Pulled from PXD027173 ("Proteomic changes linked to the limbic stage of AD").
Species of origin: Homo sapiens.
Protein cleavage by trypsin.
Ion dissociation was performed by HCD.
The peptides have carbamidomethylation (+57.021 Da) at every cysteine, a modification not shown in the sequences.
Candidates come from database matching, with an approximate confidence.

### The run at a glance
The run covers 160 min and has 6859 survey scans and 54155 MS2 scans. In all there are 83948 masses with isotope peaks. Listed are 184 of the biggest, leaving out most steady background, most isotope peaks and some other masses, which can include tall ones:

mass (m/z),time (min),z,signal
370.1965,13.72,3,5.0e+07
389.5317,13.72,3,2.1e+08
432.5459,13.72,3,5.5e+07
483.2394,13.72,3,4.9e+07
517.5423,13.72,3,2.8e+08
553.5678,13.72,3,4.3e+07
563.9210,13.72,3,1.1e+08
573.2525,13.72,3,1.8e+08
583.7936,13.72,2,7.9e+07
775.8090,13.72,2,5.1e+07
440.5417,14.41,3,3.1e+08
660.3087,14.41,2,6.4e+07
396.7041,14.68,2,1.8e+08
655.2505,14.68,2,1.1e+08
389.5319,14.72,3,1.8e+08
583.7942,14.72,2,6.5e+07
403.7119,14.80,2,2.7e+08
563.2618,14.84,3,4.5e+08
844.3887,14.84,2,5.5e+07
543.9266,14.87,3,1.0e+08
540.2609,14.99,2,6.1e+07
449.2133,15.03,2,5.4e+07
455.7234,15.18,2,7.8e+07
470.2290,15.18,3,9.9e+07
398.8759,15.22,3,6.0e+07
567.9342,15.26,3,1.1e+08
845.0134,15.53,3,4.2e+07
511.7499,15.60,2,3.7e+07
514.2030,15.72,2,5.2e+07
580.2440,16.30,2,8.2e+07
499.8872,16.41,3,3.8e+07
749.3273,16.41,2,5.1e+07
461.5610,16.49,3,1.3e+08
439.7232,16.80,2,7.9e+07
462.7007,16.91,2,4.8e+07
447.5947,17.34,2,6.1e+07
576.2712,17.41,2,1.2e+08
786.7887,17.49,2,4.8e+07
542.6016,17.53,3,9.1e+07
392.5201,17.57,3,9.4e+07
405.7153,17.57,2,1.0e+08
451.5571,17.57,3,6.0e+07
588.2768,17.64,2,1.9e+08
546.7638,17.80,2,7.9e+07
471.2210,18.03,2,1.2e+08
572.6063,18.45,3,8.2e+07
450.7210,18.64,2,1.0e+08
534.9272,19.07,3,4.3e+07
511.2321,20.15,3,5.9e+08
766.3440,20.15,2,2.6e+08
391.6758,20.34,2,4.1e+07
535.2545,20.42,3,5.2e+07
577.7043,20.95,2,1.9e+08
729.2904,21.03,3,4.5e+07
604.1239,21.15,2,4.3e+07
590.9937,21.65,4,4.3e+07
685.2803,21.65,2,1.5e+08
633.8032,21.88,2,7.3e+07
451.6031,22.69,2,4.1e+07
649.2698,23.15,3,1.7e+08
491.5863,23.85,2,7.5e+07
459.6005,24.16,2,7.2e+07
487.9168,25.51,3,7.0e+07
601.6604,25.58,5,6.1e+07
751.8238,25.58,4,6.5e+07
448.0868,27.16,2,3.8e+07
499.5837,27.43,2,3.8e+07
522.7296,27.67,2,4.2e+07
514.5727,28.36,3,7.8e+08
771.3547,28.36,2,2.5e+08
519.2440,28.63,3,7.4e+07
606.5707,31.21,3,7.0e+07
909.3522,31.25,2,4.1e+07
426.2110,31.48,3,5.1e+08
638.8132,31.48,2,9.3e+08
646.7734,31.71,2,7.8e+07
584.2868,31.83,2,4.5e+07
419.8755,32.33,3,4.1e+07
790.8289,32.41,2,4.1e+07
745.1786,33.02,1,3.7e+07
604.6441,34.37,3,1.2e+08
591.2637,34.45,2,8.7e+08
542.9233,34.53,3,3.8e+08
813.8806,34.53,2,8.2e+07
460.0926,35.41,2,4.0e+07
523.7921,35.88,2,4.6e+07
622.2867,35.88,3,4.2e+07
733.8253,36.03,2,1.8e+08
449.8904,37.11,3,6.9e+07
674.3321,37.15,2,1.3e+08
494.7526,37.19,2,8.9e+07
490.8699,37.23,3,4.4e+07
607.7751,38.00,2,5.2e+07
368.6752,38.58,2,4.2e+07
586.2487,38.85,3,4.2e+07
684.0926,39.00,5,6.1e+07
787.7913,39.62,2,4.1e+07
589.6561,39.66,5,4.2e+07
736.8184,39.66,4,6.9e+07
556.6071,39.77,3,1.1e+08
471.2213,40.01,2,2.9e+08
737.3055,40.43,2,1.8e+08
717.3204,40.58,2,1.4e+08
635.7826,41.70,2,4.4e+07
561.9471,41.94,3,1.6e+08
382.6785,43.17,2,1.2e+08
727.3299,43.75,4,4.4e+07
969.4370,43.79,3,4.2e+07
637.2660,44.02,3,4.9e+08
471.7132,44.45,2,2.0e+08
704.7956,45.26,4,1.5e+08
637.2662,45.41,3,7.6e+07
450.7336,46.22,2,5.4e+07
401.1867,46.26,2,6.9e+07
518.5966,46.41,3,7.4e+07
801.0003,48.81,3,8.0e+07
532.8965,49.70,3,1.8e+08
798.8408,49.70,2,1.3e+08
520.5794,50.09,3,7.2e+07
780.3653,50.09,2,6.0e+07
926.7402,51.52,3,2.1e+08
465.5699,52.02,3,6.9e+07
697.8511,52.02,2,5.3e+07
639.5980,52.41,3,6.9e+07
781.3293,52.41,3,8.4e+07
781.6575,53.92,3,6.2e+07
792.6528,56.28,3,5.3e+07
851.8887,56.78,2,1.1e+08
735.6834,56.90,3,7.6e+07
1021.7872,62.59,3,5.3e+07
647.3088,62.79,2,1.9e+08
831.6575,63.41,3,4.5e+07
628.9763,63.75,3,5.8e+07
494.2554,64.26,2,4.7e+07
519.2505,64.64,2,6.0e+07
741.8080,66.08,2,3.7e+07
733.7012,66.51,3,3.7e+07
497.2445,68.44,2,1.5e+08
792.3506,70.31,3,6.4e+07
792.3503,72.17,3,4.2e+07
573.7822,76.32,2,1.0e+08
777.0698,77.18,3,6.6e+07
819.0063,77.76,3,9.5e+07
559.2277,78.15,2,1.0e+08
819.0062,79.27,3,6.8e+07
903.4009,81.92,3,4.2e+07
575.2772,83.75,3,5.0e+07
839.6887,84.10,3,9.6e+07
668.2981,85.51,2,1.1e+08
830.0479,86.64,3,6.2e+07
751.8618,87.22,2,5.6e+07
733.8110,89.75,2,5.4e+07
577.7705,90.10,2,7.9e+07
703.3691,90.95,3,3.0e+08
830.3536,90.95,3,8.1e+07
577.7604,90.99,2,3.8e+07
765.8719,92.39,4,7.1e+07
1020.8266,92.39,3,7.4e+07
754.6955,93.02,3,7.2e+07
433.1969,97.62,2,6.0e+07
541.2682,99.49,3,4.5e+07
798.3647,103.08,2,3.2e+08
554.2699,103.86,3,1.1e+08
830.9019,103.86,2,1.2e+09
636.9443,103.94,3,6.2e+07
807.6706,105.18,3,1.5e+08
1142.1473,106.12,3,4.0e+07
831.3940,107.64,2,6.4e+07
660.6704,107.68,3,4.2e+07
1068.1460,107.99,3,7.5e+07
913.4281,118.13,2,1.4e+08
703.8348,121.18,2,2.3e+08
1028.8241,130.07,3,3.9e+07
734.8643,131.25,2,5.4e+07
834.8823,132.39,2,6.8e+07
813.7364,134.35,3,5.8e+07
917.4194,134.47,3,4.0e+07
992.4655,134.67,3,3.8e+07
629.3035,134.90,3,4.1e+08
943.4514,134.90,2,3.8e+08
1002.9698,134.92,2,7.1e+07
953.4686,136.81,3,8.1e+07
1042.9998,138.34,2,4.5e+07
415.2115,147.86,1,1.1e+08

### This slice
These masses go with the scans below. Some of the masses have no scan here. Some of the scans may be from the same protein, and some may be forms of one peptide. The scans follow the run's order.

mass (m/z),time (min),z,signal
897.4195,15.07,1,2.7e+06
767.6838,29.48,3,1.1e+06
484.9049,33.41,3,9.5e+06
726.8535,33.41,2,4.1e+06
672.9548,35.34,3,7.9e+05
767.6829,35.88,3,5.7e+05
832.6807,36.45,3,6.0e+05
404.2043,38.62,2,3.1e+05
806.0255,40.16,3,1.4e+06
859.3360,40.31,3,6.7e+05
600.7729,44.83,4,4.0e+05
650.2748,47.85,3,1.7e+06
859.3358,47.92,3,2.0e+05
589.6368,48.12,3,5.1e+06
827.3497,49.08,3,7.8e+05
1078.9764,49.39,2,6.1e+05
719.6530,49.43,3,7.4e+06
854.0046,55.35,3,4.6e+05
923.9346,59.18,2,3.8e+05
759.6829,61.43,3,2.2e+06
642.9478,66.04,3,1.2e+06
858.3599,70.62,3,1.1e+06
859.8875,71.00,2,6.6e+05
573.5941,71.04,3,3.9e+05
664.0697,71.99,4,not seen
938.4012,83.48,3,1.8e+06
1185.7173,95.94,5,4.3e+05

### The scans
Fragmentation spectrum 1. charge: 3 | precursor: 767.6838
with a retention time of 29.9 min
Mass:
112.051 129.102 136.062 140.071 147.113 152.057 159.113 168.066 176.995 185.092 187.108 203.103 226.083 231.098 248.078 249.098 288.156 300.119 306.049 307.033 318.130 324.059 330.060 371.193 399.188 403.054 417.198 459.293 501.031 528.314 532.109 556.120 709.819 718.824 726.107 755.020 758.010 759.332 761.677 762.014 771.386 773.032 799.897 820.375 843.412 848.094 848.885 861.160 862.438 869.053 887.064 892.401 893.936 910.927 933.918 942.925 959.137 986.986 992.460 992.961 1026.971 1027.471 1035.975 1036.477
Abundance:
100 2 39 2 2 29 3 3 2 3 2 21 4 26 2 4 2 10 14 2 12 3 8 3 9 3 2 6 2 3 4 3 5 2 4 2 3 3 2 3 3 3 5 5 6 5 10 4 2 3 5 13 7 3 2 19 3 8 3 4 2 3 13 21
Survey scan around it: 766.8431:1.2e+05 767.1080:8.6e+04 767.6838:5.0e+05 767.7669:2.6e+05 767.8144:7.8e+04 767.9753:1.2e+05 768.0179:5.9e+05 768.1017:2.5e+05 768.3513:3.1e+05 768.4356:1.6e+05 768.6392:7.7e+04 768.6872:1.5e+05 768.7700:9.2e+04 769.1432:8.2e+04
Interpreted peaks:
129.102 y1-H2O
147.113 y1
203.103 a2
231.098 b2
288.156 internal-SVT
300.119 b3-H2O
318.130 b3
399.188 b4-H2O
417.198 b4
459.293 y4
528.314 y5-H3PO4
761.677 parent-H2O+++
762.014 parent-NH3+++
771.386 y15-H3PO4++
799.897 y16-H3PO4++
820.375 y15++
843.412 y17-H3PO4++
848.885 y16++
892.401 y17++
893.936 y18-H3PO4++
910.927 y18-CH4SO++
933.918 y18-H2O++
942.925 y18++
986.986 y20-H3PO4++
992.460 y19++
992.961 y19++ iso1
1026.971 y20-H2O++
1027.471 y20-NH3++
1035.975 y20++
1036.477 y20++ iso1
Peptide: TESVTSGPM[Oxidation]SPEGSPSKS[Phospho]PSKK (0.65); or TESVTSGPM[Oxidation]SPEGS[Phospho]PSKSPSKK (0.15); or TESVTSGPM[Oxidation]S[Phospho]PEGSPSKSPSKK (0.05); or TESVTSGPM[Oxidation]SPEGSPS[Phospho]KSPSKK (0.05)
Same sequence; the site is what is uncertain.

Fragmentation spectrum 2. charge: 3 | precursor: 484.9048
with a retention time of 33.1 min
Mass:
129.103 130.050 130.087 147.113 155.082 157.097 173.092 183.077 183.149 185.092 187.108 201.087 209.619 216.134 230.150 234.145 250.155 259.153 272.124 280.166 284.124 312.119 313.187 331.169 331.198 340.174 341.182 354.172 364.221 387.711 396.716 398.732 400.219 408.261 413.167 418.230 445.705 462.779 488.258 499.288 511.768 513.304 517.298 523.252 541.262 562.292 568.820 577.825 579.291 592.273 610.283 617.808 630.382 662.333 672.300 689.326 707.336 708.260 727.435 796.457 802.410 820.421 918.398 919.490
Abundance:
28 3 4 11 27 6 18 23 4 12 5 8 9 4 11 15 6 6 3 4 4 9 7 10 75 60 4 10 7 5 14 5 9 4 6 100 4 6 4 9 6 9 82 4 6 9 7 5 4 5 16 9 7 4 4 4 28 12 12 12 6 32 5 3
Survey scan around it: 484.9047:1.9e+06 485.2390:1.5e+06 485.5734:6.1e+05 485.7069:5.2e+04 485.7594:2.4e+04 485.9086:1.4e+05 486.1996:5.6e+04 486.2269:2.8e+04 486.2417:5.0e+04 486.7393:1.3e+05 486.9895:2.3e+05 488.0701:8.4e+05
Interpreted peaks:
129.103 y1-H2O
130.087 y1-NH3
147.113 y1
157.097 y3-H2O++
173.092 a2
183.077 b2-H2O
185.092 internal-SP
187.108 internal-VS
201.087 b2
209.619 y4++
216.134 y2-H2O
230.150 internal-TK
234.145 y2
259.153 y5++
272.124 internal-SPS
312.119 b3-H2O
313.187 y3-H2O
331.198 y3
364.221 y7++
398.732 y8-H3PO4++
400.219 y4-H2O
413.167 b4-H2O
418.230 y4
462.779 y9-H3PO4++
499.288 y5-H2O
511.768 y9++
513.304 y10-H3PO4++
517.298 y5
541.262 b5-H2O
562.292 y10++
577.825 y11-H3PO4++
610.283 b11++
617.808 y11-H2O++
630.382 y6
662.333 y12++
708.260 b6-H2O
727.435 y7
796.457 y8-H3PO4
918.398 b8-H2O
Peptide: EAETKS[Phospho]PLVSPSK (0.99)

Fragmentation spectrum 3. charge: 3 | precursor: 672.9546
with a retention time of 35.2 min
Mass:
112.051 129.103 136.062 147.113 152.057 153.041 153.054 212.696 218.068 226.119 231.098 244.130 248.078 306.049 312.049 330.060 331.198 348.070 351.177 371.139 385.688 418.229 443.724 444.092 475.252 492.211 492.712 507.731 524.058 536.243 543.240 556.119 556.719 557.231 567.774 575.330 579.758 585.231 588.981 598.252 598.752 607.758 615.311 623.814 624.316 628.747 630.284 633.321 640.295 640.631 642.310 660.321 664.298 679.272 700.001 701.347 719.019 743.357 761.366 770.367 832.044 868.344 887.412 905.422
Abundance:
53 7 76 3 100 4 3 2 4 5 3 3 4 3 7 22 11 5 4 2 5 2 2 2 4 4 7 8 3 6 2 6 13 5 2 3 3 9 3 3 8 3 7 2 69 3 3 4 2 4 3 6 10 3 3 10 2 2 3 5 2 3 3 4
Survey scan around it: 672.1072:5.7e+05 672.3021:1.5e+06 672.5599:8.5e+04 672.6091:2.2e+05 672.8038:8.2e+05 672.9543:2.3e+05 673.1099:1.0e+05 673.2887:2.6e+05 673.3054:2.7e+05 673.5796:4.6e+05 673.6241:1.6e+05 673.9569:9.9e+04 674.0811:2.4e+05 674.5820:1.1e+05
Interpreted peaks:
129.103 y1-H2O
147.113 y1
226.119 b2-H2O
244.130 b2
331.198 y3
351.177 y7++
385.688 y8-H3PO4++
418.229 y4
475.252 y5
507.731 y10-H3PO4++
536.243 y11-H3PO4++
543.240 b5-H2O
556.719 y10++
579.758 y12-H3PO4++
585.231 y11++
628.747 y12++
630.284 y13-H3PO4++
640.295 parent-H3PO4+++
640.631 parent-H3PO4+++ iso1
642.310 b6-H2O
660.321 b6
679.272 y13++
701.347 y7
743.357 b7-H2O
761.366 b7
770.367 y8-H3PO4
868.344 y8
887.412 b9-H2O
905.422 b9
Peptide: DKTESVTSGPM[Oxidation]S[Phospho]PEGSPSK (0.99)

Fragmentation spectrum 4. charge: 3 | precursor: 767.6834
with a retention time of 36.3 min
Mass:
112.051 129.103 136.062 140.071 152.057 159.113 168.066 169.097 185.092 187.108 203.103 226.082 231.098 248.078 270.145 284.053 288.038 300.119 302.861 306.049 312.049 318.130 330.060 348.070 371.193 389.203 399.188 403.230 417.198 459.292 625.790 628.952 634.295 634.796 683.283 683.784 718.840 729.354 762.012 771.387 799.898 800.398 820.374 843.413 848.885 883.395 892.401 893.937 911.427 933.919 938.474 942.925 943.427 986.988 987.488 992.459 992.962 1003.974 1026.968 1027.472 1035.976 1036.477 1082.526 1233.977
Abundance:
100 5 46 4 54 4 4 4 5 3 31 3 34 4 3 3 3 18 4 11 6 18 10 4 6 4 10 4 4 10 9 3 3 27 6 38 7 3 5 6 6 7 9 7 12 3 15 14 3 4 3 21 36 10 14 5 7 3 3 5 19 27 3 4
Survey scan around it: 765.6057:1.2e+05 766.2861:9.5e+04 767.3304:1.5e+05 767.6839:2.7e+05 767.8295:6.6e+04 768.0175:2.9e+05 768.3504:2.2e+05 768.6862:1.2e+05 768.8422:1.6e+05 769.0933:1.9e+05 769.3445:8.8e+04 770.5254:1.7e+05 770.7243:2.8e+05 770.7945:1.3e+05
Interpreted peaks:
129.103 y1-H2O
203.103 a2
231.098 b2
300.119 b3-H2O
318.130 b3
389.203 a4
399.188 b4-H2O
417.198 b4
459.292 y4
762.012 parent-NH3+++
771.387 y15-H3PO4++
799.898 y16-H3PO4++
800.398 y16-H3PO4++ iso1
820.374 y15++
843.413 y17-H3PO4++
848.885 y16++
883.395 y17-H2O++
892.401 y17++
893.937 y18-H3PO4++
933.919 y18-H2O++
938.474 y8
942.925 y18++
943.427 y18++ iso1
986.988 y20-H3PO4++
987.488 y20-H3PO4++ iso1
992.459 y19++
992.962 y19++ iso1
1003.974 y20-CH4SO++
1026.968 y20-H2O++
1027.472 y20-H2O++ iso1
1035.976 y20++
1036.477 y20++ iso1
1082.526 y10
Peptide: TESVTSGPM[Oxidation]SPEGSPSKS[Phospho]PSKK (0.70); or TESVTSGPM[Oxidation]SPEGSPS[Phospho]KSPSKK (0.15)
Same sequence; the site is what is uncertain.

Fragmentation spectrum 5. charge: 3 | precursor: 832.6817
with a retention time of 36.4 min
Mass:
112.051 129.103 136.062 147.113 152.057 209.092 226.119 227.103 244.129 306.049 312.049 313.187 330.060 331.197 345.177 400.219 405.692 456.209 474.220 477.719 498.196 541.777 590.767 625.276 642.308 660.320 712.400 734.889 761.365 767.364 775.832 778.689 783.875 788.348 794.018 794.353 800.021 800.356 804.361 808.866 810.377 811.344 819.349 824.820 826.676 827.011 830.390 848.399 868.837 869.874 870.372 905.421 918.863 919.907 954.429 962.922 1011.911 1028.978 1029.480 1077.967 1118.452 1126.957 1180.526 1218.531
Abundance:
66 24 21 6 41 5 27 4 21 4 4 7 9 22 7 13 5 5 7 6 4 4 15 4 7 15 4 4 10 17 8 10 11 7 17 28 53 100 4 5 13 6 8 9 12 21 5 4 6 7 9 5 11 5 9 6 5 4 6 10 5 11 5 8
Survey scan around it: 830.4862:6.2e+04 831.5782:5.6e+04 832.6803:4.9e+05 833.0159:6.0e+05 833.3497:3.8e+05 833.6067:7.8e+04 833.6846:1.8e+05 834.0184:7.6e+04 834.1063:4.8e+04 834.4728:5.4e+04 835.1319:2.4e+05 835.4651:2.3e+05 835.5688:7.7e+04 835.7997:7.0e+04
Relative to scan 3, the neutral mass is about 479.18 Da heavier. Shared peaks include scan 3's b2, b6, b7, b9, y1 and y3. Moved by the same mass, divided by the ion's charge: that scan's y5 to 954.429 (y9 here), y7 to 1180.526 (y11 here), y7++ to 590.767 (y11++ here), y11++ to 824.820 (y15++ here), y13++ to 918.863 (y17++ here).
Interpreted peaks:
129.103 y1-H2O
147.113 y1
226.119 b2-H2O
227.103 b2-NH3
244.129 b2
313.187 y3-H2O
331.197 y3
345.177 b3
400.219 y4-H3PO4
405.692 y7++
456.209 b4-H2O
474.220 b4
477.719 y9++
498.196 y4
541.777 y11-H3PO4++
590.767 y11++
625.276 y12-H3PO4++
642.308 b6-H2O
660.320 b6
712.400 y7-H3PO4
761.365 b7
775.832 y15-H3PO4++
800.021 parent-H3PO4+++
800.356 parent-H3PO4+++ iso1
810.377 y7
811.344 parent-CH4SO+++
819.349 y16-H3PO4++
824.820 y15++
826.676 parent-H2O+++
827.011 parent-NH3+++
830.390 b8-H2O
848.399 b8
869.874 y17-H3PO4++
870.372 y17-H3PO4++ iso1
905.421 b9
918.863 y17++
954.429 y9
962.922 y19-H3PO4++
1011.911 y19++
1077.967 y21-H3PO4++
1118.452 y21-NH3++
1126.957 y21++
1180.526 y11
1218.531 b12-H3PO4
Peptide: DKTESVTSGPM[Oxidation]S[Phospho]PEGSPSKS[Phospho]PSK (0.98)

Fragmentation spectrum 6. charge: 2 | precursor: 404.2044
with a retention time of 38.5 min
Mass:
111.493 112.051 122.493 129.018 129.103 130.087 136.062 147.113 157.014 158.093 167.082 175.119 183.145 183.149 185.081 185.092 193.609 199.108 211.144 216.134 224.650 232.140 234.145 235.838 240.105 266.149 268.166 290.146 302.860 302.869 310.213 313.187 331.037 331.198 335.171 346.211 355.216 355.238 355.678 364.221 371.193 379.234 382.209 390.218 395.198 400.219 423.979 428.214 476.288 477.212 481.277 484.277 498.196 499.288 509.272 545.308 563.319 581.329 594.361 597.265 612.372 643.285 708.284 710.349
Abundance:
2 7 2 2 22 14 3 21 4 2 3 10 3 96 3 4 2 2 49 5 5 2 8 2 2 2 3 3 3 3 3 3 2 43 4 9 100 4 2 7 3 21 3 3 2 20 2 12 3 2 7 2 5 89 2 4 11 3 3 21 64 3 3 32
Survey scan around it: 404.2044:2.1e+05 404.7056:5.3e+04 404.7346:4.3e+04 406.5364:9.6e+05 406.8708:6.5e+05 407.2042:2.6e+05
Against scan 2, the neutral mass is about 645.30 Da lighter. Recurring here: scan 2's y1, y2 and y3.
Interpreted peaks:
129.103 y1-H2O
130.087 y1-NH3
147.113 y1
167.082 internal-PS-H2O
183.149 a2
185.092 internal-PS
211.144 b2
216.134 y2-H2O
234.145 y2
310.213 b3
313.187 y3-H2O
331.198 y3
355.216 parent-H3PO4++
355.678 y6++
379.234 b4-H3PO4
395.198 parent-H2O++
400.219 y4-H3PO4
476.288 b5-H3PO4
477.212 b4
498.196 y4
499.288 y5-H3PO4
563.319 b6-H3PO4
597.265 y5
612.372 y6-H3PO4
643.285 b6-H2O
710.349 y6
Peptide: PLVS[Phospho]PSK (0.99)

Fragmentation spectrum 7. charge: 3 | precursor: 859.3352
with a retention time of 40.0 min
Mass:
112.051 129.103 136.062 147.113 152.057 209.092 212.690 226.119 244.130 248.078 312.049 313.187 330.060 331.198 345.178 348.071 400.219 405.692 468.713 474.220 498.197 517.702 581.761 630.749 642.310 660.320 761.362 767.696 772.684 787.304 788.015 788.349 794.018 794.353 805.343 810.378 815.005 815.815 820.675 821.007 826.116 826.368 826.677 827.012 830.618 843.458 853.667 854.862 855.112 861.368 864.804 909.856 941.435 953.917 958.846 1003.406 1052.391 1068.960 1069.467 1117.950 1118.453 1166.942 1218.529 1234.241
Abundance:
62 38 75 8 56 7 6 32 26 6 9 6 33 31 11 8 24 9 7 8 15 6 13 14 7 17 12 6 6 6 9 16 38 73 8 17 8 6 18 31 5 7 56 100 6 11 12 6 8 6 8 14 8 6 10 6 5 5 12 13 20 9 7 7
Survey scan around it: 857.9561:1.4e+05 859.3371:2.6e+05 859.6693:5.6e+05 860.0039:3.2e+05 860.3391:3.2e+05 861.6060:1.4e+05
Compared with scan 5, this peptide measures about 79.96 Da heavier. Recurring here: scan 5's b4, b6, b7, y1, y3, y4, y7 and y7++. Moved by the same mass, divided by the ion's charge: that scan's y9++ to 517.702, y11++ to 630.749, y15++ to 864.804, y17++ to 958.846, y21++ to 1166.942.
Interpreted peaks:
129.103 y1-H2O
147.113 y1
226.119 b2-H2O
244.130 b2
313.187 y3-H2O
331.198 y3
345.178 b3
400.219 y4-H3PO4
405.692 y7++
468.713 y9-H3PO4++
474.220 b4
498.197 y4
517.702 y9++
581.761 y11-H3PO4++
630.749 y11++
642.310 b6-H2O
660.320 b6
761.362 b7
787.304 y14-H3PO4++
810.378 y7
815.815 y15-H3PO4++
826.677 parent-H3PO4+++
827.012 parent-H3PO4+++ iso1
853.667 parent-NH3+++
864.804 y15++
909.856 y17-H3PO4++
958.846 y17++
1117.950 y21-H3PO4++
1118.453 y21-H3PO4++ iso1
1166.942 y21++
1218.529 b12-H3PO4
Peptide: DKTESVTSGPM[Oxidation]S[Phospho]PEGS[Phospho]PSKS[Phospho]PSK (0.90)

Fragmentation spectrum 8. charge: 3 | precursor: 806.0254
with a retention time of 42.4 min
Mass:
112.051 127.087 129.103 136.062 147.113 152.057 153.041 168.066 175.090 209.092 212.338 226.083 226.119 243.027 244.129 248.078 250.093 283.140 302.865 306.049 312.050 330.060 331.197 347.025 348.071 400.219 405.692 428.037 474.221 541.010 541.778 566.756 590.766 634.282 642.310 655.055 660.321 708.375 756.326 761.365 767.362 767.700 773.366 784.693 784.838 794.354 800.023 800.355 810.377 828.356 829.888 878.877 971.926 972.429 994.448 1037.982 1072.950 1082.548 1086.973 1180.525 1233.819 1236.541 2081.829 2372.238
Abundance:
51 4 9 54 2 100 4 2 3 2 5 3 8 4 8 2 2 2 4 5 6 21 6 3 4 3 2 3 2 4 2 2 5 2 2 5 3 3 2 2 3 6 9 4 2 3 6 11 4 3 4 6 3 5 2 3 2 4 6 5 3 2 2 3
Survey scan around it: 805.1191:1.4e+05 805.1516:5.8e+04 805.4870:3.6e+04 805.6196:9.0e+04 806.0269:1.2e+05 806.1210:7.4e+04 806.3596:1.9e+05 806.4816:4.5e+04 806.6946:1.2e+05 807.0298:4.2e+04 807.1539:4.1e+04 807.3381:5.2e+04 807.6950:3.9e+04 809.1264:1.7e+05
Compared with scan 5, this peptide measures about 79.97 Da lighter. The peaks in common include scan 5's b6, b7, y1, y3, y7, y7++, y11 and y11++. Moved by the same mass, divided by the ion's charge: scan 5's y15++ to 784.838, y17++ to 878.877, y19++ to 971.926, y21++ to 1086.973.
Interpreted peaks:
129.103 y1-H2O
147.113 y1
226.119 b2-H2O
244.129 b2
331.197 y3
400.219 y4-H3PO4
405.692 y7++
474.221 b4
541.778 y11-H3PO4++
590.766 y11++
634.282 y12++
642.310 b6-H2O
660.321 b6
756.326 y14++
761.365 b7
773.366 parent-H3PO4+++
784.693 parent-CH4SO+++
784.838 y15++
800.023 parent-H2O+++
800.355 parent-NH3+++
810.377 y7
828.356 y16++
829.888 y17-H3PO4++
878.877 y17++
971.926 y19++
972.429 y19++ iso1
994.448 b20-H3PO4++
1037.982 y21-H3PO4++
1082.548 y11-H3PO4
1086.973 y21++
1180.525 y11
1236.541 b12
Peptide: DKTESVTSGPM[Oxidation]SPEGSPSKS[Phospho]PSK (0.90); or DKTESVTSGPM[Oxidation]SPEGSPS[Phospho]KSPSK (0.05)
Same sequence; the site is what is uncertain.

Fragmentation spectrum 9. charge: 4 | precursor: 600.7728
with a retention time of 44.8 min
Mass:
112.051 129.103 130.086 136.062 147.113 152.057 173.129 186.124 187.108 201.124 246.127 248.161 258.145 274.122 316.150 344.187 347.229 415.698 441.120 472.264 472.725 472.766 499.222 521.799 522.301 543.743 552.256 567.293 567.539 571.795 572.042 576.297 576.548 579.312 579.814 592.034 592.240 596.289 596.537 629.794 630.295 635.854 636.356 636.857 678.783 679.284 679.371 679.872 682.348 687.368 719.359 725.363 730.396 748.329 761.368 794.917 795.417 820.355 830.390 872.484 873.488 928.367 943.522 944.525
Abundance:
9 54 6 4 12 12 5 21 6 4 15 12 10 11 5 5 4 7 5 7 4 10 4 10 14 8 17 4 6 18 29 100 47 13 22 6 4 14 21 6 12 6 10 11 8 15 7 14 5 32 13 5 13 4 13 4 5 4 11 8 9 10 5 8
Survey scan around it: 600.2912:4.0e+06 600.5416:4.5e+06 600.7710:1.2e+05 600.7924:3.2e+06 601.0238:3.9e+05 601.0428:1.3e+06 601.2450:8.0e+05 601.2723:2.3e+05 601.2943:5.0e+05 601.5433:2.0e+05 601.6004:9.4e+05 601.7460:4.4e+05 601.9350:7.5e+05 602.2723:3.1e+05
Interpreted peaks:
129.103 y1-H2O
130.086 y1-NH3
147.113 y1
415.698 b8-H2O++
499.222 y14+++
748.329 y14++
761.368 b7
820.355 y16++
830.390 b8-H2O
Peptide: DKTESVTSGPMS[Phospho]PEGSPSKSPSK (0.20); or DKTESVTSGPMSPEGS[Phospho]PSKSPSK (0.20); or DKTESVTSGPMSPEGSPSKS[Phospho]PSK (0.10)
Same sequence; the site is what is uncertain.

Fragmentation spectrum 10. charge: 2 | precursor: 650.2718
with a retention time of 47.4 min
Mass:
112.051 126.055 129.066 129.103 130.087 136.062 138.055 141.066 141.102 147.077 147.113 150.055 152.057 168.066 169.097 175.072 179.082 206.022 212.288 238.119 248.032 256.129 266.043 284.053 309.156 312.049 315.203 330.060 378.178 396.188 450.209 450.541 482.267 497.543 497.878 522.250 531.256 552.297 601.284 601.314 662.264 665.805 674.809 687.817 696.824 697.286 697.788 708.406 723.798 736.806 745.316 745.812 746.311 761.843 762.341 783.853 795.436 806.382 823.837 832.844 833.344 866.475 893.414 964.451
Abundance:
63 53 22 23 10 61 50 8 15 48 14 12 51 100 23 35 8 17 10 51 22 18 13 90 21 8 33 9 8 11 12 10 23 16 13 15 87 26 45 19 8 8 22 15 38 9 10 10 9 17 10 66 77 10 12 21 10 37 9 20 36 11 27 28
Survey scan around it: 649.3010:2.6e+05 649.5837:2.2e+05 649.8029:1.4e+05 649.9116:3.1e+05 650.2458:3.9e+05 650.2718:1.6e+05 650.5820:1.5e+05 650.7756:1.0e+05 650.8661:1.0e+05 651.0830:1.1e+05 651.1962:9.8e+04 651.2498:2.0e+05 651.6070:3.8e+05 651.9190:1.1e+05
Interpreted peaks:
129.103 y1-H2O
130.087 y1-NH3
141.066 b2-H3PO4
147.113 y1
238.119 b3-H3PO4
256.129 internal-PAS
309.156 b4-H3PO4
315.203 y3
396.188 b5-H3PO4
482.267 y10-H3PO4++
522.250 y10-H2O++
531.256 y10++
601.284 parent-H3PO4++
708.406 y7-H3PO4
795.436 y8-H3PO4
806.382 y7
866.475 y9-H3PO4
893.414 y8
964.451 y9
Peptide: S[Phospho]APASPVQS[Phospho]PAK (0.99)

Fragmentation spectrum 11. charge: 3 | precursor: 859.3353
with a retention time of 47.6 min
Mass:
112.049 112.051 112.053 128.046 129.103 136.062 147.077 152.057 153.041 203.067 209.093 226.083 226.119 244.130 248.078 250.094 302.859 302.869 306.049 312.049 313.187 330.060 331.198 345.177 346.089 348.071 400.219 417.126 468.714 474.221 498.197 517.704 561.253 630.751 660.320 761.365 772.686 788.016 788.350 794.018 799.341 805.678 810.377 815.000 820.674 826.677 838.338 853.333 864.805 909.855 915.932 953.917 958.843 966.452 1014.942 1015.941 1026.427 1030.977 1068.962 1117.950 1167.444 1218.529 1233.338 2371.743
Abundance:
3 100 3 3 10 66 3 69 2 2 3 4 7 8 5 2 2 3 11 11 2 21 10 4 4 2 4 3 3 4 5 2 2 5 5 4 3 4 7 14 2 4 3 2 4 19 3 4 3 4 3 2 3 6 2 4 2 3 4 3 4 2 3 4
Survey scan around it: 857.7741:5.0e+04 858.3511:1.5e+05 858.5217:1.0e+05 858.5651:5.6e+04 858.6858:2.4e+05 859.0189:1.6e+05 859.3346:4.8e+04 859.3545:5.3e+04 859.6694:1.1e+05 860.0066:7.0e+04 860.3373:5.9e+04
The same precursor as scan 7, but 8 min later. Shared peaks include that scan's b7, y3, y4, y7, y9++, y11++, y15++ and y17++.
Interpreted peaks:
129.103 y1-H2O
226.119 b2-H2O
244.130 b2
313.187 y3-H2O
331.198 y3
345.177 b3
400.219 y4-H3PO4
468.714 y9-H3PO4++
474.221 b4
498.197 y4
517.704 y9++
561.253 b5
630.751 y11++
660.320 b6
761.365 b7
810.377 y7
826.677 parent-H3PO4+++
853.333 parent-H2O+++
864.805 y15++
909.855 y17-H3PO4++
958.843 y17++
1117.950 y21-H3PO4++
1218.529 b12-H3PO4
Peptide: DKTESVTSGPM[Oxidation]S[Phospho]PEGS[Phospho]PSKS[Phospho]PSK (0.85)

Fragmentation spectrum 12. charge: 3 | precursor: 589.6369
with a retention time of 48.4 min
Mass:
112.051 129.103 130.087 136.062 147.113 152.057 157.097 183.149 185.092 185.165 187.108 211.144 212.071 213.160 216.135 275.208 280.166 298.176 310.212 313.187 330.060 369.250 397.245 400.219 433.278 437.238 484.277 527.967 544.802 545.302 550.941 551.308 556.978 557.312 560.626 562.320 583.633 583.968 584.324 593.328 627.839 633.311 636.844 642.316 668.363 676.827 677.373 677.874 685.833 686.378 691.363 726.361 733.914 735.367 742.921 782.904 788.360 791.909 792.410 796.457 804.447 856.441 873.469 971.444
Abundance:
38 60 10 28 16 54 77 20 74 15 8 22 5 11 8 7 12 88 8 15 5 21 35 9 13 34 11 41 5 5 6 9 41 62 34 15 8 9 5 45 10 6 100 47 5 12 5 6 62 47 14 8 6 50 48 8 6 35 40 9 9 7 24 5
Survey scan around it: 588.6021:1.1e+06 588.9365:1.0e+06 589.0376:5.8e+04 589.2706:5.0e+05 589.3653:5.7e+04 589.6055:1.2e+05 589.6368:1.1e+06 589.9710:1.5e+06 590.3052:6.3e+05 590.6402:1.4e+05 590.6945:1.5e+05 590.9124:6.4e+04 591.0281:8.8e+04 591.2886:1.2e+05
Interpreted peaks:
129.103 y1-H2O
130.087 y1-NH3
147.113 y1
157.097 a2
183.149 internal-PL-CO
185.092 b2
185.165 internal-LV-CO
187.108 internal-VS
211.144 internal-PL
213.160 internal-LV
216.135 internal-SK
275.208 y2
280.166 b3-H2O
298.176 b3
310.212 internal-PLV
313.187 internal-PSK
369.250 a4
397.245 b4
400.219 internal-SPSK
433.278 y4
437.238 y8-H3PO4++
484.277 b5
544.802 y10-H3PO4++
545.302 y10-H3PO4++ iso1
556.978 parent-H3PO4+++
557.312 parent-H3PO4+++ iso1
560.626 y15+++
562.320 y5
583.633 parent-H2O+++
583.968 parent-H2O+++ iso1
593.328 y11-H3PO4++
633.311 y11-H2O++
636.844 y12-H3PO4++
642.316 y11++
668.363 b7
676.827 y12-H2O++
685.833 y12++
686.378 y13-H3PO4++
691.363 y6
726.361 y13-H2O++
735.367 y13++
742.921 y14-H3PO4++
782.904 y14-H2O++
791.909 y14++
792.410 y14++ iso1
796.457 b8
804.447 y7
873.469 y8-H3PO4
971.444 y8
Peptide: SPLVSPSKS[Phospho]LEEGTKK (0.99)

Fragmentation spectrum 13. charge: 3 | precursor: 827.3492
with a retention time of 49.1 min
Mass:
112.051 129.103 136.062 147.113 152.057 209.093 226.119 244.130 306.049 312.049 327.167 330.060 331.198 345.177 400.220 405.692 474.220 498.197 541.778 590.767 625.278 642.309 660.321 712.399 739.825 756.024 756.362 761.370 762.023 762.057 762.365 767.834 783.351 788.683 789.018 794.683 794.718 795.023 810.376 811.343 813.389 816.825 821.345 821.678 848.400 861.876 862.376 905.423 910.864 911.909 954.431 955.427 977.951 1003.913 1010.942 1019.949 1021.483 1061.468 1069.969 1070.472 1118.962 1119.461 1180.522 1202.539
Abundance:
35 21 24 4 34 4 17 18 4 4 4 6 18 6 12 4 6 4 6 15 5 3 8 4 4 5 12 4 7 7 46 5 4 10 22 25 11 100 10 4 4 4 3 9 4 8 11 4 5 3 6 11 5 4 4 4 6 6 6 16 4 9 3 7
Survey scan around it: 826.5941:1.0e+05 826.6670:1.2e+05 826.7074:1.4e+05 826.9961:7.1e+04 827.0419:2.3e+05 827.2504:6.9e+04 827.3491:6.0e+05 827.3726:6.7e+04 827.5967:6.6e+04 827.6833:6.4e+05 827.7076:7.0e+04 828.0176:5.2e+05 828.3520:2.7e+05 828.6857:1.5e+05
Compared with scan 5, the neutral mass is about 16.00 Da lighter. Recurring here: that scan's y1, y3, y4, y7, y7++, y9, y11 and y11++. Shifted by that mass, divided by the ion's charge: scan 5's y15++ to 816.825, y17++ to 910.864, y19++ to 1003.913, y21++ to 1118.962.
Interpreted peaks:
129.103 y1-H2O
147.113 y1
226.119 b2-H2O
244.130 b2
327.167 b3-H2O
331.198 y3
345.177 b3
400.220 y4-H3PO4
405.692 y7++
474.220 b4
498.197 y4
541.778 y11-H3PO4++
590.767 y11++
625.278 y12-H3PO4++
642.309 b6-H2O
660.321 b6
712.399 y7-H3PO4
761.370 b7
767.834 y15-H3PO4++
794.683 parent-H3PO4+++
810.376 y7
816.825 y15++
821.345 parent-H2O+++
821.678 parent-NH3+++
848.400 b8
861.876 y17-H3PO4++
862.376 y17-H3PO4++ iso1
905.423 b9
910.864 y17++
954.431 y9
1003.913 y19++
1069.969 y21-H3PO4++
1070.472 y21-H3PO4++ iso1
1118.962 y21++
1119.461 y21++ iso1
1180.522 y11
1202.539 b12-H3PO4
Peptide: DKTESVTSGPMS[Phospho]PEGSPSKS[Phospho]PSK (0.98)

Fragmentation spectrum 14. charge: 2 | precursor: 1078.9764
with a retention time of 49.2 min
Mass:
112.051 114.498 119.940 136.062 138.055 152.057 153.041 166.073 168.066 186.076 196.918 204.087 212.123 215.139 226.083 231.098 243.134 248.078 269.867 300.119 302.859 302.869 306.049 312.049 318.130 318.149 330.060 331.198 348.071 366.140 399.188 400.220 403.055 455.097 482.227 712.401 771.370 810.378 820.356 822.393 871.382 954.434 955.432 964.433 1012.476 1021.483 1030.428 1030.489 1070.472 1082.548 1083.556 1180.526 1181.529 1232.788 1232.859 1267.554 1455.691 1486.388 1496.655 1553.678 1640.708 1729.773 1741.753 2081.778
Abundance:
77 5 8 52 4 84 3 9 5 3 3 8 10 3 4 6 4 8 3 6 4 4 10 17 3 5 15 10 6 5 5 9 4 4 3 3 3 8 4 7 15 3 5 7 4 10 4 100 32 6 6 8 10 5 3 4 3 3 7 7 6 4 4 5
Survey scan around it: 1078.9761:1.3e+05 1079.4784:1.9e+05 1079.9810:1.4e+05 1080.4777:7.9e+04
Compared with scan 13, the neutral mass is about 323.09 Da lighter. The peaks in common include scan 13's y3, y7, y9 and y11.
Interpreted peaks:
231.098 b2
300.119 b3-H2O
318.130 b3
331.198 y3
399.188 b4-H2O
400.220 y4-H3PO4
712.401 y7-H3PO4
771.370 y16-H3PO4++
810.378 y7
820.356 y16++
954.434 y9
1070.472 parent-NH3++
1082.548 y11-H3PO4
1083.556 y11-H3PO4 iso1
1180.526 y11
1181.529 y11 iso1
1267.554 y12
Peptide: TESVTSGPMSPEGSPSKS[Phospho]PSK (0.85)

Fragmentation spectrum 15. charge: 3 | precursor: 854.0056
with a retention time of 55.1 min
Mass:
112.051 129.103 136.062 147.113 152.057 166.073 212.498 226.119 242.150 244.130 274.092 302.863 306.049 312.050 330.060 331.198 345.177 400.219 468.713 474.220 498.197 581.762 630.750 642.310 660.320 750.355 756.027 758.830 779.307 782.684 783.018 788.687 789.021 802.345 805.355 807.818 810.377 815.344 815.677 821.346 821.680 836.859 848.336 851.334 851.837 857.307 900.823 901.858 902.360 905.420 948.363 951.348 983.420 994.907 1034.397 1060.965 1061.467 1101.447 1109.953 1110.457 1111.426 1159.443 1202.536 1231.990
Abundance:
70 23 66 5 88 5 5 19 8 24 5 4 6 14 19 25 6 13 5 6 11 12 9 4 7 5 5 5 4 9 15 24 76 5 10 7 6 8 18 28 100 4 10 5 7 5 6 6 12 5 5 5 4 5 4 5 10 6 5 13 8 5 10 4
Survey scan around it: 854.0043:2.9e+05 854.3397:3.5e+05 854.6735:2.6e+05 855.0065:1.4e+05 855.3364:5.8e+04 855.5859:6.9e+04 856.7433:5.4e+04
Compared with scan 13, the neutral mass is about 79.97 Da heavier. Shared peaks include scan 13's b3, b4, b6, b9, y1, y3, y4 and y7. Moved by the same mass, divided by the ion's charge: scan 13's y9 to 1034.397, y11++ to 630.750.
Interpreted peaks:
129.103 y1-H2O
147.113 y1
226.119 b2-H2O
244.130 b2
331.198 y3
345.177 b3
400.219 y4-H3PO4
468.713 y9-H3PO4++
474.220 b4
498.197 y4
581.762 y11-H3PO4++
630.750 y11++
642.310 b6-H2O
660.320 b6
779.307 y14-H3PO4++
807.818 y15-H3PO4++
810.377 y7
821.346 parent-H3PO4+++
848.336 parent-NH3+++
851.334 y16-H3PO4++
851.837 y16-H3PO4++ iso1
901.858 y17-H3PO4++
905.420 b9
994.907 y19-H3PO4++
1034.397 y9
1109.953 y21-H3PO4++
1110.457 y21-H3PO4++ iso1
1202.536 b12-H3PO4
Peptide: DKTESVTSGPMS[Phospho]PEGS[Phospho]PSKS[Phospho]PSK (0.90)

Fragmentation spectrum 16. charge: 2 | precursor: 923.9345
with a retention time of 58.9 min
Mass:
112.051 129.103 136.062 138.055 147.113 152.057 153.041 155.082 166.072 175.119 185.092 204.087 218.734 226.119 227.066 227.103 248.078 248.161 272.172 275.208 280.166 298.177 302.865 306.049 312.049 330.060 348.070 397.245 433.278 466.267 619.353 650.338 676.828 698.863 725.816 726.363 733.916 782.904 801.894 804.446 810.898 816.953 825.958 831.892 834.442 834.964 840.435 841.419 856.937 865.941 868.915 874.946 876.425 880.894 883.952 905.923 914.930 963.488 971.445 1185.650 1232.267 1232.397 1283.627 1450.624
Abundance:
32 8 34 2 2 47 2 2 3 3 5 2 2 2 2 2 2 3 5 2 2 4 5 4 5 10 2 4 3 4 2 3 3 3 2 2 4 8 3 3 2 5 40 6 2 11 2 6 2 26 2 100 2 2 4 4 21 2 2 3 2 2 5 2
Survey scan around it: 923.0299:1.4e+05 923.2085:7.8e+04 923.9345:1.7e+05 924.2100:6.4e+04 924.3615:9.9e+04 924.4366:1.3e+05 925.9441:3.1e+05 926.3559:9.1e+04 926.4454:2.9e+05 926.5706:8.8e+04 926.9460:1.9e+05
Relative to scan 12, this peptide measures about 79.97 Da heavier. Shared peaks include that scan's b2, b3, b4, y1, y2, y4, y7 and y8. Shifted by that mass, divided by the ion's charge: that scan's b8 to 876.425, y12++ to 725.816, y14++ to 831.892.
Interpreted peaks:
129.103 y1-H2O
147.113 y1
185.092 b2
275.208 y2
280.166 b3-H2O
298.177 b3
397.245 b4
433.278 y4
466.267 b5-H3PO4
676.828 y12-H3PO4++
725.816 y12++
726.363 y13-H3PO4++
782.904 y14-H3PO4++
801.894 b15-H3PO4++
804.446 y7
831.892 y14++
874.946 parent-H3PO4++
876.425 b8
914.930 parent-H2O++
971.445 y8
1185.650 y11-H3PO4
1283.627 y11
1450.624 y12
Peptide: SPLVS[Phospho]PSKS[Phospho]LEEGTKK (0.98)

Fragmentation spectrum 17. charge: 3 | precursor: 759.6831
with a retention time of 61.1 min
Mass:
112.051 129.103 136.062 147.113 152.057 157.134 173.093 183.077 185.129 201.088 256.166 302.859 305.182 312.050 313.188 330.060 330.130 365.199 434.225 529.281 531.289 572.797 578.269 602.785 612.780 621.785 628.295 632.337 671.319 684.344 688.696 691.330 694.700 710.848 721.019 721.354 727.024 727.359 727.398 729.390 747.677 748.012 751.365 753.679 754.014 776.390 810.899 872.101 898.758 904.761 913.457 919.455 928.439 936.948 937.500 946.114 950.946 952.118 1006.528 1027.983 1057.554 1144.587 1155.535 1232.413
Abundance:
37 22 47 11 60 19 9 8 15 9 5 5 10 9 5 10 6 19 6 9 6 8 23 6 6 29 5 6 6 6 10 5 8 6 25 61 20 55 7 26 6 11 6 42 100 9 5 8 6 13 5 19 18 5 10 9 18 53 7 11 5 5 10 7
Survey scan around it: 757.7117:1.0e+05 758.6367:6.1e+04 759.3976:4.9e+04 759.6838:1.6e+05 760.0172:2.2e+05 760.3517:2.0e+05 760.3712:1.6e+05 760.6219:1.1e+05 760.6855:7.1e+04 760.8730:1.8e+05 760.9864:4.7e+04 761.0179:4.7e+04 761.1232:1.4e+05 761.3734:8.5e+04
Compared with scan 2, this peptide measures about 824.33 Da heavier. Shared peaks include scan 2's b2 and y1. Moved by the same mass, divided by the ion's charge: that scan's y3 to 1155.535 (y10 here), y4++ to 621.785 (y11++ here), y5++ to 671.319 (y12++ here), y7++ to 776.390 (y14++ here).
Interpreted peaks:
129.103 y1-H2O
147.113 y1
173.093 a2
183.077 b2-H2O
201.088 b2
305.182 y3
313.188 internal-PSK
330.130 b3
434.225 y4
529.281 y10-H3PO4++
572.797 y11-H3PO4++
578.269 y10++
612.780 y11-H2O++
621.785 y11++
628.295 b6-H3PO4
671.319 y12++
727.024 parent-H3PO4+++
727.398 y14-H3PO4++
753.679 parent-H2O+++
754.014 parent-NH3+++
776.390 y14++
810.899 y15-H3PO4++
937.500 b9-H3PO4
1057.554 y10-H3PO4
1144.587 y11-H3PO4
1155.535 y10
Peptide: EAETKS[Phospho]PLVSPSKS[Phospho]LEEGTK (0.65); or EAETKS[Phospho]PLVSPS[Phospho]KSLEEGTK (0.35)
Same sequence; the site is what is uncertain.

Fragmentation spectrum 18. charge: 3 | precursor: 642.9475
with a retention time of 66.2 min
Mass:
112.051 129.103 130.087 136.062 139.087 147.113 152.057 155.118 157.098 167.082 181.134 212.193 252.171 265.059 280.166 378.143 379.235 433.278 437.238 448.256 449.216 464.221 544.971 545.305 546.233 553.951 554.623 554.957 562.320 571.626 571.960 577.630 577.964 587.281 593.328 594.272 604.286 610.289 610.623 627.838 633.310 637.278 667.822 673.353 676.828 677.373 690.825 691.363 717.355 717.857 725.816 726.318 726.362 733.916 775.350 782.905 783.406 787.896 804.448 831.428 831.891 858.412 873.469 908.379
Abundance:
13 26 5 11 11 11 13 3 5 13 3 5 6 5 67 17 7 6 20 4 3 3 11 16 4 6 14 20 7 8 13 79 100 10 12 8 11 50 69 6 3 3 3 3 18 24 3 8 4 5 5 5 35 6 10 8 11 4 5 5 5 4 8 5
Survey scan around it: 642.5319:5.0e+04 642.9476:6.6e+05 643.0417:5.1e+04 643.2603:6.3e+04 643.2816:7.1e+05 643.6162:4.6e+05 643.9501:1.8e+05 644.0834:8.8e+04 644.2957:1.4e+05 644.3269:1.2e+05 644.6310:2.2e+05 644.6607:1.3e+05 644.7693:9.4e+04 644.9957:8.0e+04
Compared with scan 16, the neutral mass is about 79.97 Da heavier. Shared peaks include that scan's y1, y4, y7, y12++ and y14++. Moved by the same mass: scan 16's b2 to 265.059, b3 to 378.143.
Interpreted peaks:
129.103 y1-H2O
130.087 y1-NH3
147.113 y1
167.082 b2-H3PO4
265.059 b2
280.166 b3-H3PO4
378.143 b3
379.235 b4-H3PO4
433.278 y4
437.238 y8-H3PO4++
546.233 b5-H3PO4
562.320 y5
587.281 y15+++
593.328 y11-H3PO4++
610.289 parent-H3PO4+++
610.623 parent-H3PO4+++ iso1
633.310 y11-H2O++
637.278 parent-NH3+++
673.353 y6-H2O
676.828 y12-H3PO4++
691.363 y6
725.816 y12++
726.318 y12++ iso1
726.362 y13-H3PO4++
775.350 y13++
782.905 y14-H3PO4++
783.406 y14-H3PO4++ iso1
804.448 y7
831.428 y15-H3PO4++
831.891 y14++
858.412 b8-H3PO4
873.469 y8-H3PO4
Peptide: S[Phospho]PLVS[Phospho]PSKS[Phospho]LEEGTKK (0.95)

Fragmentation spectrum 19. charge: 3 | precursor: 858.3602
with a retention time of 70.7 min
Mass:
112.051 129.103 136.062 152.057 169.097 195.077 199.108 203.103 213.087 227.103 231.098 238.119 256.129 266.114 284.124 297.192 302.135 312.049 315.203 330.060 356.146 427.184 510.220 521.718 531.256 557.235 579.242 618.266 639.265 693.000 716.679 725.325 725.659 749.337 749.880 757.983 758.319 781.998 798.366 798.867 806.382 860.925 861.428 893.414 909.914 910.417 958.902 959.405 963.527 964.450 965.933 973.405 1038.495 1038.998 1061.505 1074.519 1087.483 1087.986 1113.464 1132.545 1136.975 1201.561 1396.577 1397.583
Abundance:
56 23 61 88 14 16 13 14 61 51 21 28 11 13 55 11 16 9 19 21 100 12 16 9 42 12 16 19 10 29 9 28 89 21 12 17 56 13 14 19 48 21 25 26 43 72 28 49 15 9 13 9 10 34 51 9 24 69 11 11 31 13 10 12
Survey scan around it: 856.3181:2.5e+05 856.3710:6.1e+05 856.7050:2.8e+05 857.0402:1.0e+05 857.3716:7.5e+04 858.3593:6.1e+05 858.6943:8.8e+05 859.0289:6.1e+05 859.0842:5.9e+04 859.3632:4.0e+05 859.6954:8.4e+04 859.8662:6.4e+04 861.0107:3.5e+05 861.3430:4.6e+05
Against scan 10, this peptide measures about 1273.53 Da heavier. Recurring here: scan 10's y3, y7, y8, y9 and y10++.
Interpreted peaks:
129.103 y1-H2O
203.103 a2
213.087 b2-H2O
231.098 b2
238.119 internal-PAS-H2O
256.129 internal-PAS
284.124 b3-H2O
297.192 y3-H2O
302.135 b3
315.203 y3
356.146 internal-PEE
427.184 internal-APEE
510.220 b5-H2O
531.256 y10++
618.266 internal-PGS[Phospho]PAK
639.265 b6-H2O
757.983 y21+++
798.366 y15++
798.867 y15++ iso1
806.382 y7
893.414 y8
909.914 y18-H3PO4++
910.417 y18-H3PO4++ iso1
958.902 y18++
959.405 y18++ iso1
963.527 y10-H3PO4
964.450 y9
973.405 b19-H2O++
1061.505 y10
1087.483 y21-H3PO4++
1132.545 y11
1201.561 y12-H3PO4
Peptide: ETAPEEPGS[Phospho]PAKS[Phospho]APASPVQS[Phospho]PAK (0.85)

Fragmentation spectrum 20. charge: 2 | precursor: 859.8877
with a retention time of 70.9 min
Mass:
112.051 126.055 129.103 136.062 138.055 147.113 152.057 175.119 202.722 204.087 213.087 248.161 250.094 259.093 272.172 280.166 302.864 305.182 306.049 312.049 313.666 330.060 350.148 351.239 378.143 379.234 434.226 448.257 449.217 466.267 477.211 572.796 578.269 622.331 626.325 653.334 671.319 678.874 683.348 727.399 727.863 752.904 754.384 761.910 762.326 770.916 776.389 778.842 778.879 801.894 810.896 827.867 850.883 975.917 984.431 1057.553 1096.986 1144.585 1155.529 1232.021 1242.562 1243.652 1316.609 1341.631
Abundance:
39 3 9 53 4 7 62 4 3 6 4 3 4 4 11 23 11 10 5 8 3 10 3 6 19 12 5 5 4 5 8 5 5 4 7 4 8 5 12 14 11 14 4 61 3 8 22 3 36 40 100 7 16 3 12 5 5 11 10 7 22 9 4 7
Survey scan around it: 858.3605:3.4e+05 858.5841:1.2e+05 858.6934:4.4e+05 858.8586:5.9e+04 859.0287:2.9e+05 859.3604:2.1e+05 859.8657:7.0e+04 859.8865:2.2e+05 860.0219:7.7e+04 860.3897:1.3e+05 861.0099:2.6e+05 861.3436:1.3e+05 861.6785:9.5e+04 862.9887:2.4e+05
Compared with scan 16, this peptide measures about 128.09 Da lighter. Recurring here: scan 16's y1. Shifted by that mass: scan 16's y4 to 305.182 (y3 here), y11 to 1155.529 (y10 here).
Interpreted peaks:
129.103 y1-H2O
147.113 y1
248.161 y2
259.093 internal-EE
280.166 b3-H3PO4
305.182 y3
350.148 a3
378.143 b3
379.234 b4-H3PO4
434.226 y4
449.217 a4
466.267 b5-H3PO4
477.211 b4
572.796 y11-H3PO4++
578.269 y10++
622.331 y12-H3PO4++
671.319 y12++
678.874 y13-H3PO4++
727.399 y14-H3PO4++
727.863 y13++
776.389 y14++
810.896 parent-H3PO4++
850.883 parent-H2O++
1057.553 y10-H3PO4
1144.585 y11-H3PO4
1155.529 y10
1242.562 y11
1243.652 y12-H3PO4
1316.609 b12-H3PO4
1341.631 y12
Peptide: S[Phospho]PLVSPSKS[Phospho]LEEGTK (0.60); or S[Phospho]PLVSPS[Phospho]KSLEEGTK (0.40)
Same sequence; the site is what is uncertain.

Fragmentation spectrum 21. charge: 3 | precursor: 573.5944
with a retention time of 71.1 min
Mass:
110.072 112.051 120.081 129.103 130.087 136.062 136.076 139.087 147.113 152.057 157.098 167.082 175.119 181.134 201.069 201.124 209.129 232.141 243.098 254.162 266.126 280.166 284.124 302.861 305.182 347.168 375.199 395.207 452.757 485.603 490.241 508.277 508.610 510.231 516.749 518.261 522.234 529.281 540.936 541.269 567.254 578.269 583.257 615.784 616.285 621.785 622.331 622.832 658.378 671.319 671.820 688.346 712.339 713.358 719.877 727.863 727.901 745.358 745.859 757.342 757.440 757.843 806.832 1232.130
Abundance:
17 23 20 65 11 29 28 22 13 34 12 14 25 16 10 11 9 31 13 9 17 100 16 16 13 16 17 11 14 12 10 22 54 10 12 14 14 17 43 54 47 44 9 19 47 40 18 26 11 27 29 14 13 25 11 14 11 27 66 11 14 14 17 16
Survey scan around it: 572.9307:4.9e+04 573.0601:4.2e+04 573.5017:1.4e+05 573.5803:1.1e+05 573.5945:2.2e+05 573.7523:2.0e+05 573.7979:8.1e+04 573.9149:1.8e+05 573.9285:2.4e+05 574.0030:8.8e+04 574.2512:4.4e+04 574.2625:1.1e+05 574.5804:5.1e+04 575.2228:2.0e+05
Compared with scan 18, this peptide measures about 208.06 Da lighter. The peaks in common include scan 18's y1. Moved by the same mass, divided by the ion's charge: scan 18's y12++ to 621.785 (y11++ here), y13++ to 671.319 (y12++ here), y14++ to 727.863 (y13++ here).
Interpreted peaks:
129.103 y1-H2O
130.087 y1-NH3
147.113 y1
167.082 b2-H3PO4
280.166 b3-H3PO4
305.182 y3
529.281 y10-H3PO4++
540.936 parent-H3PO4+++
541.269 parent-H3PO4+++ iso1
578.269 y10++
621.785 y11++
622.331 y12-H3PO4++
622.832 y12-H3PO4++ iso1
671.319 y12++
671.820 y12++ iso1
727.863 y13++
Peptide: S[Phospho]PLVSPSKS[Phospho]LEEGTK (0.70); or S[Phospho]PLVSPS[Phospho]KSLEEGTK (0.20)
Same sequence; the site is what is uncertain.

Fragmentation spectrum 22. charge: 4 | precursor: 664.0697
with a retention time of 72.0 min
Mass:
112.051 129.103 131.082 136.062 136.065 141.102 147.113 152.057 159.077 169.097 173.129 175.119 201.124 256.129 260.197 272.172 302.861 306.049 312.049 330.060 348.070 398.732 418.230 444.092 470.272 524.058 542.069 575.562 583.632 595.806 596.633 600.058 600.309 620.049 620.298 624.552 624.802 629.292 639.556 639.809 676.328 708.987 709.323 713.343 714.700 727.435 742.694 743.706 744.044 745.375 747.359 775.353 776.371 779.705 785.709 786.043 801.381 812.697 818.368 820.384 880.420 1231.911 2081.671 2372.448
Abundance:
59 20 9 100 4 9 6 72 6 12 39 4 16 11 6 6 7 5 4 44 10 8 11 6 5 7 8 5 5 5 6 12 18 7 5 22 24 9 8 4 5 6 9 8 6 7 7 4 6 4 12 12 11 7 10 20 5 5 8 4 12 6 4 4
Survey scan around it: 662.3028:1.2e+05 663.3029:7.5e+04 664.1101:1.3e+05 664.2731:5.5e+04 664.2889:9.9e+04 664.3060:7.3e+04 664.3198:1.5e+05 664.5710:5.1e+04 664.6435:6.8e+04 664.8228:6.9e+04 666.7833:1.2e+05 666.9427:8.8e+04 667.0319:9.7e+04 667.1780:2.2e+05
Interpreted peaks:
129.103 y1-H2O
131.082 a2
147.113 y1
159.077 b2
256.129 b3
398.732 y8-H3PO4++
418.230 y4
583.632 y16+++
624.552 y23++++
624.802 y23++++ iso1
727.435 y7
747.359 y20+++
776.371 y21+++
880.420 b17++
Peptide: SAPASPVQS[Phospho]PAKEAETKS[Phospho]PLVSPSK (0.45); or SAPAS[Phospho]PVQSPAKEAETKS[Phospho]PLVSPSK (0.30); or SAPASPVQSPAKEAET[Phospho]KS[Phospho]PLVSPSK (0.05)
Same sequence; the site is what is uncertain.

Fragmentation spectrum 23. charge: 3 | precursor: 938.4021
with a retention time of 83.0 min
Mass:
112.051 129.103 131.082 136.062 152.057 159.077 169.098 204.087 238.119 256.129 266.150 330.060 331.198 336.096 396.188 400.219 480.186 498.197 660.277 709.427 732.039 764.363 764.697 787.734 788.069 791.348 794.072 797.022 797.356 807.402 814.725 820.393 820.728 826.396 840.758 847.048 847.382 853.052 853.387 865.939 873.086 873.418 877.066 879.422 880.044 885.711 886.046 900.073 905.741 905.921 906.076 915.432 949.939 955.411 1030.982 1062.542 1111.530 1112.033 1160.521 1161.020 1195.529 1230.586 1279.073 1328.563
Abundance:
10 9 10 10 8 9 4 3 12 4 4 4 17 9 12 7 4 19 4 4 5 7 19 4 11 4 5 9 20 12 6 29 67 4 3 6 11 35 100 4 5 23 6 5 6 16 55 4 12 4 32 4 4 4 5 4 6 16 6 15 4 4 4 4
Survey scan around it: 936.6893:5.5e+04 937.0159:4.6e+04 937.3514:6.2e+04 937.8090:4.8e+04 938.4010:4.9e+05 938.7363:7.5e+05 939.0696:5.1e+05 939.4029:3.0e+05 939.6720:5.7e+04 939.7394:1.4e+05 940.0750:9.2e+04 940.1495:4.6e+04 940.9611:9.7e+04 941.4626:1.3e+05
Interpreted peaks:
129.103 y1-H2O
131.082 a2
159.077 b2
238.119 b3-H2O
256.129 b3
331.198 y3
396.188 b5-H3PO4
400.219 y4-H3PO4
480.186 y4-H2O
498.197 y4
709.427 y7-H3PO4
807.402 y7
865.939 y16-H3PO4++
885.711 y23+++
905.741 parent-H3PO4+++
905.921 y16-H2O++
906.076 parent-H3PO4+++ iso1
1111.530 y20-H3PO4++
1112.033 y20-H3PO4++ iso1
1160.521 y20++
1161.020 y20++ iso1
1279.073 y23-H3PO4++
Peptide: SAPAS[Phospho]PVQS[Phospho]PAKEAETKS[Phospho]PLVS[Phospho]PSK (0.55); or SAPAS[Phospho]PVQSPAKEAET[Phospho]KS[Phospho]PLVS[Phospho]PSK (0.15); or SAPAS[Phospho]PVQS[Phospho]PAKEAET[Phospho]KSPLVS[Phospho]PSK (0.10)
Same sequence; the site is what is uncertain.

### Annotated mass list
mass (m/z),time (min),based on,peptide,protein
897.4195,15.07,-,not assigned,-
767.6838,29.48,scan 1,TESVTSGPM[Oxidation]SPEGSPSKS[Phospho]PSKK (site uncertain),ADD2
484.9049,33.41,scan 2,EAETKS[Phospho]PLVSPSK,ADD2
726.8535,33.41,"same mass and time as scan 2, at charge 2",EAETKS[Phospho]PLVSPSK,ADD2
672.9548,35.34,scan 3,DKTESVTSGPM[Oxidation]S[Phospho]PEGSPSK,ADD2
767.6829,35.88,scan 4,TESVTSGPM[Oxidation]SPEGSPSKS[Phospho]PSKK (site uncertain),ADD2
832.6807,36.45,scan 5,DKTESVTSGPM[Oxidation]S[Phospho]PEGSPSKS[Phospho]PSK,ADD2
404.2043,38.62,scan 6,PLVS[Phospho]PSK,ADD2
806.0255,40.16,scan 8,DKTESVTSGPM[Oxidation]SPEGSPSKS[Phospho]PSK (site uncertain),ADD2
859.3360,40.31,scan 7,DKTESVTSGPM[Oxidation]S[Phospho]PEGS[Phospho]PSKS[Phospho]PSK,ADD2
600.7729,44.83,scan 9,DKTESVTSGPMS[Phospho]PEGSPSKSPSK (only a guess),"ADD2, if the peptide is right"
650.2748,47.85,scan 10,S[Phospho]APASPVQS[Phospho]PAK,ADD2
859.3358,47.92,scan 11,DKTESVTSGPM[Oxidation]S[Phospho]PEGS[Phospho]PSKS[Phospho]PSK,ADD2
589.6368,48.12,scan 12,SPLVSPSKS[Phospho]LEEGTKK,ADD2
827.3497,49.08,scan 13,DKTESVTSGPMS[Phospho]PEGSPSKS[Phospho]PSK,ADD2
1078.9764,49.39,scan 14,TESVTSGPMSPEGSPSKS[Phospho]PSK,ADD2
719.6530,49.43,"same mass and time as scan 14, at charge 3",TESVTSGPMSPEGSPSKS[Phospho]PSK,ADD2
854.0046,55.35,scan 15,DKTESVTSGPMS[Phospho]PEGS[Phospho]PSKS[Phospho]PSK,ADD2
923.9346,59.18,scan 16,SPLVS[Phospho]PSKS[Phospho]LEEGTKK,ADD2
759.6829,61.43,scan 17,EAETKS[Phospho]PLVSPSKS[Phospho]LEEGTK (site uncertain),ADD2
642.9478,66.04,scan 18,S[Phospho]PLVS[Phospho]PSKS[Phospho]LEEGTKK,ADD2
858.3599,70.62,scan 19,ETAPEEPGS[Phospho]PAKS[Phospho]APASPVQS[Phospho]PAK,ADD2
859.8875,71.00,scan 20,S[Phospho]PLVSPSKS[Phospho]LEEGTK (site uncertain),ADD2
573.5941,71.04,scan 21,S[Phospho]PLVSPSKS[Phospho]LEEGTK (site uncertain),ADD2
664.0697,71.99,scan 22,SAPASPVQS[Phospho]PAKEAETKS[Phospho]PLVSPSK (site uncertain),ADD2
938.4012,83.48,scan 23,SAPAS[Phospho]PVQS[Phospho]PAKEAETKS[Phospho]PLVS[Phospho]PSK (uncertain),"ADD2, if the peptide is right"
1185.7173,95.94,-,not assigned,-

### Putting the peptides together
- Scans 1, 2, 3, 4, 5, 6, 7, 8, 10, 11, 12, 13, 14, 15, 16, 17, 18, 19, 20, 21 and 22: 12 peptides of Beta-adducin (ADD2, P35612). These scans cover residues 584-628 and 682-705 of its 726 residues. Scans 9 and 23 may belong here too.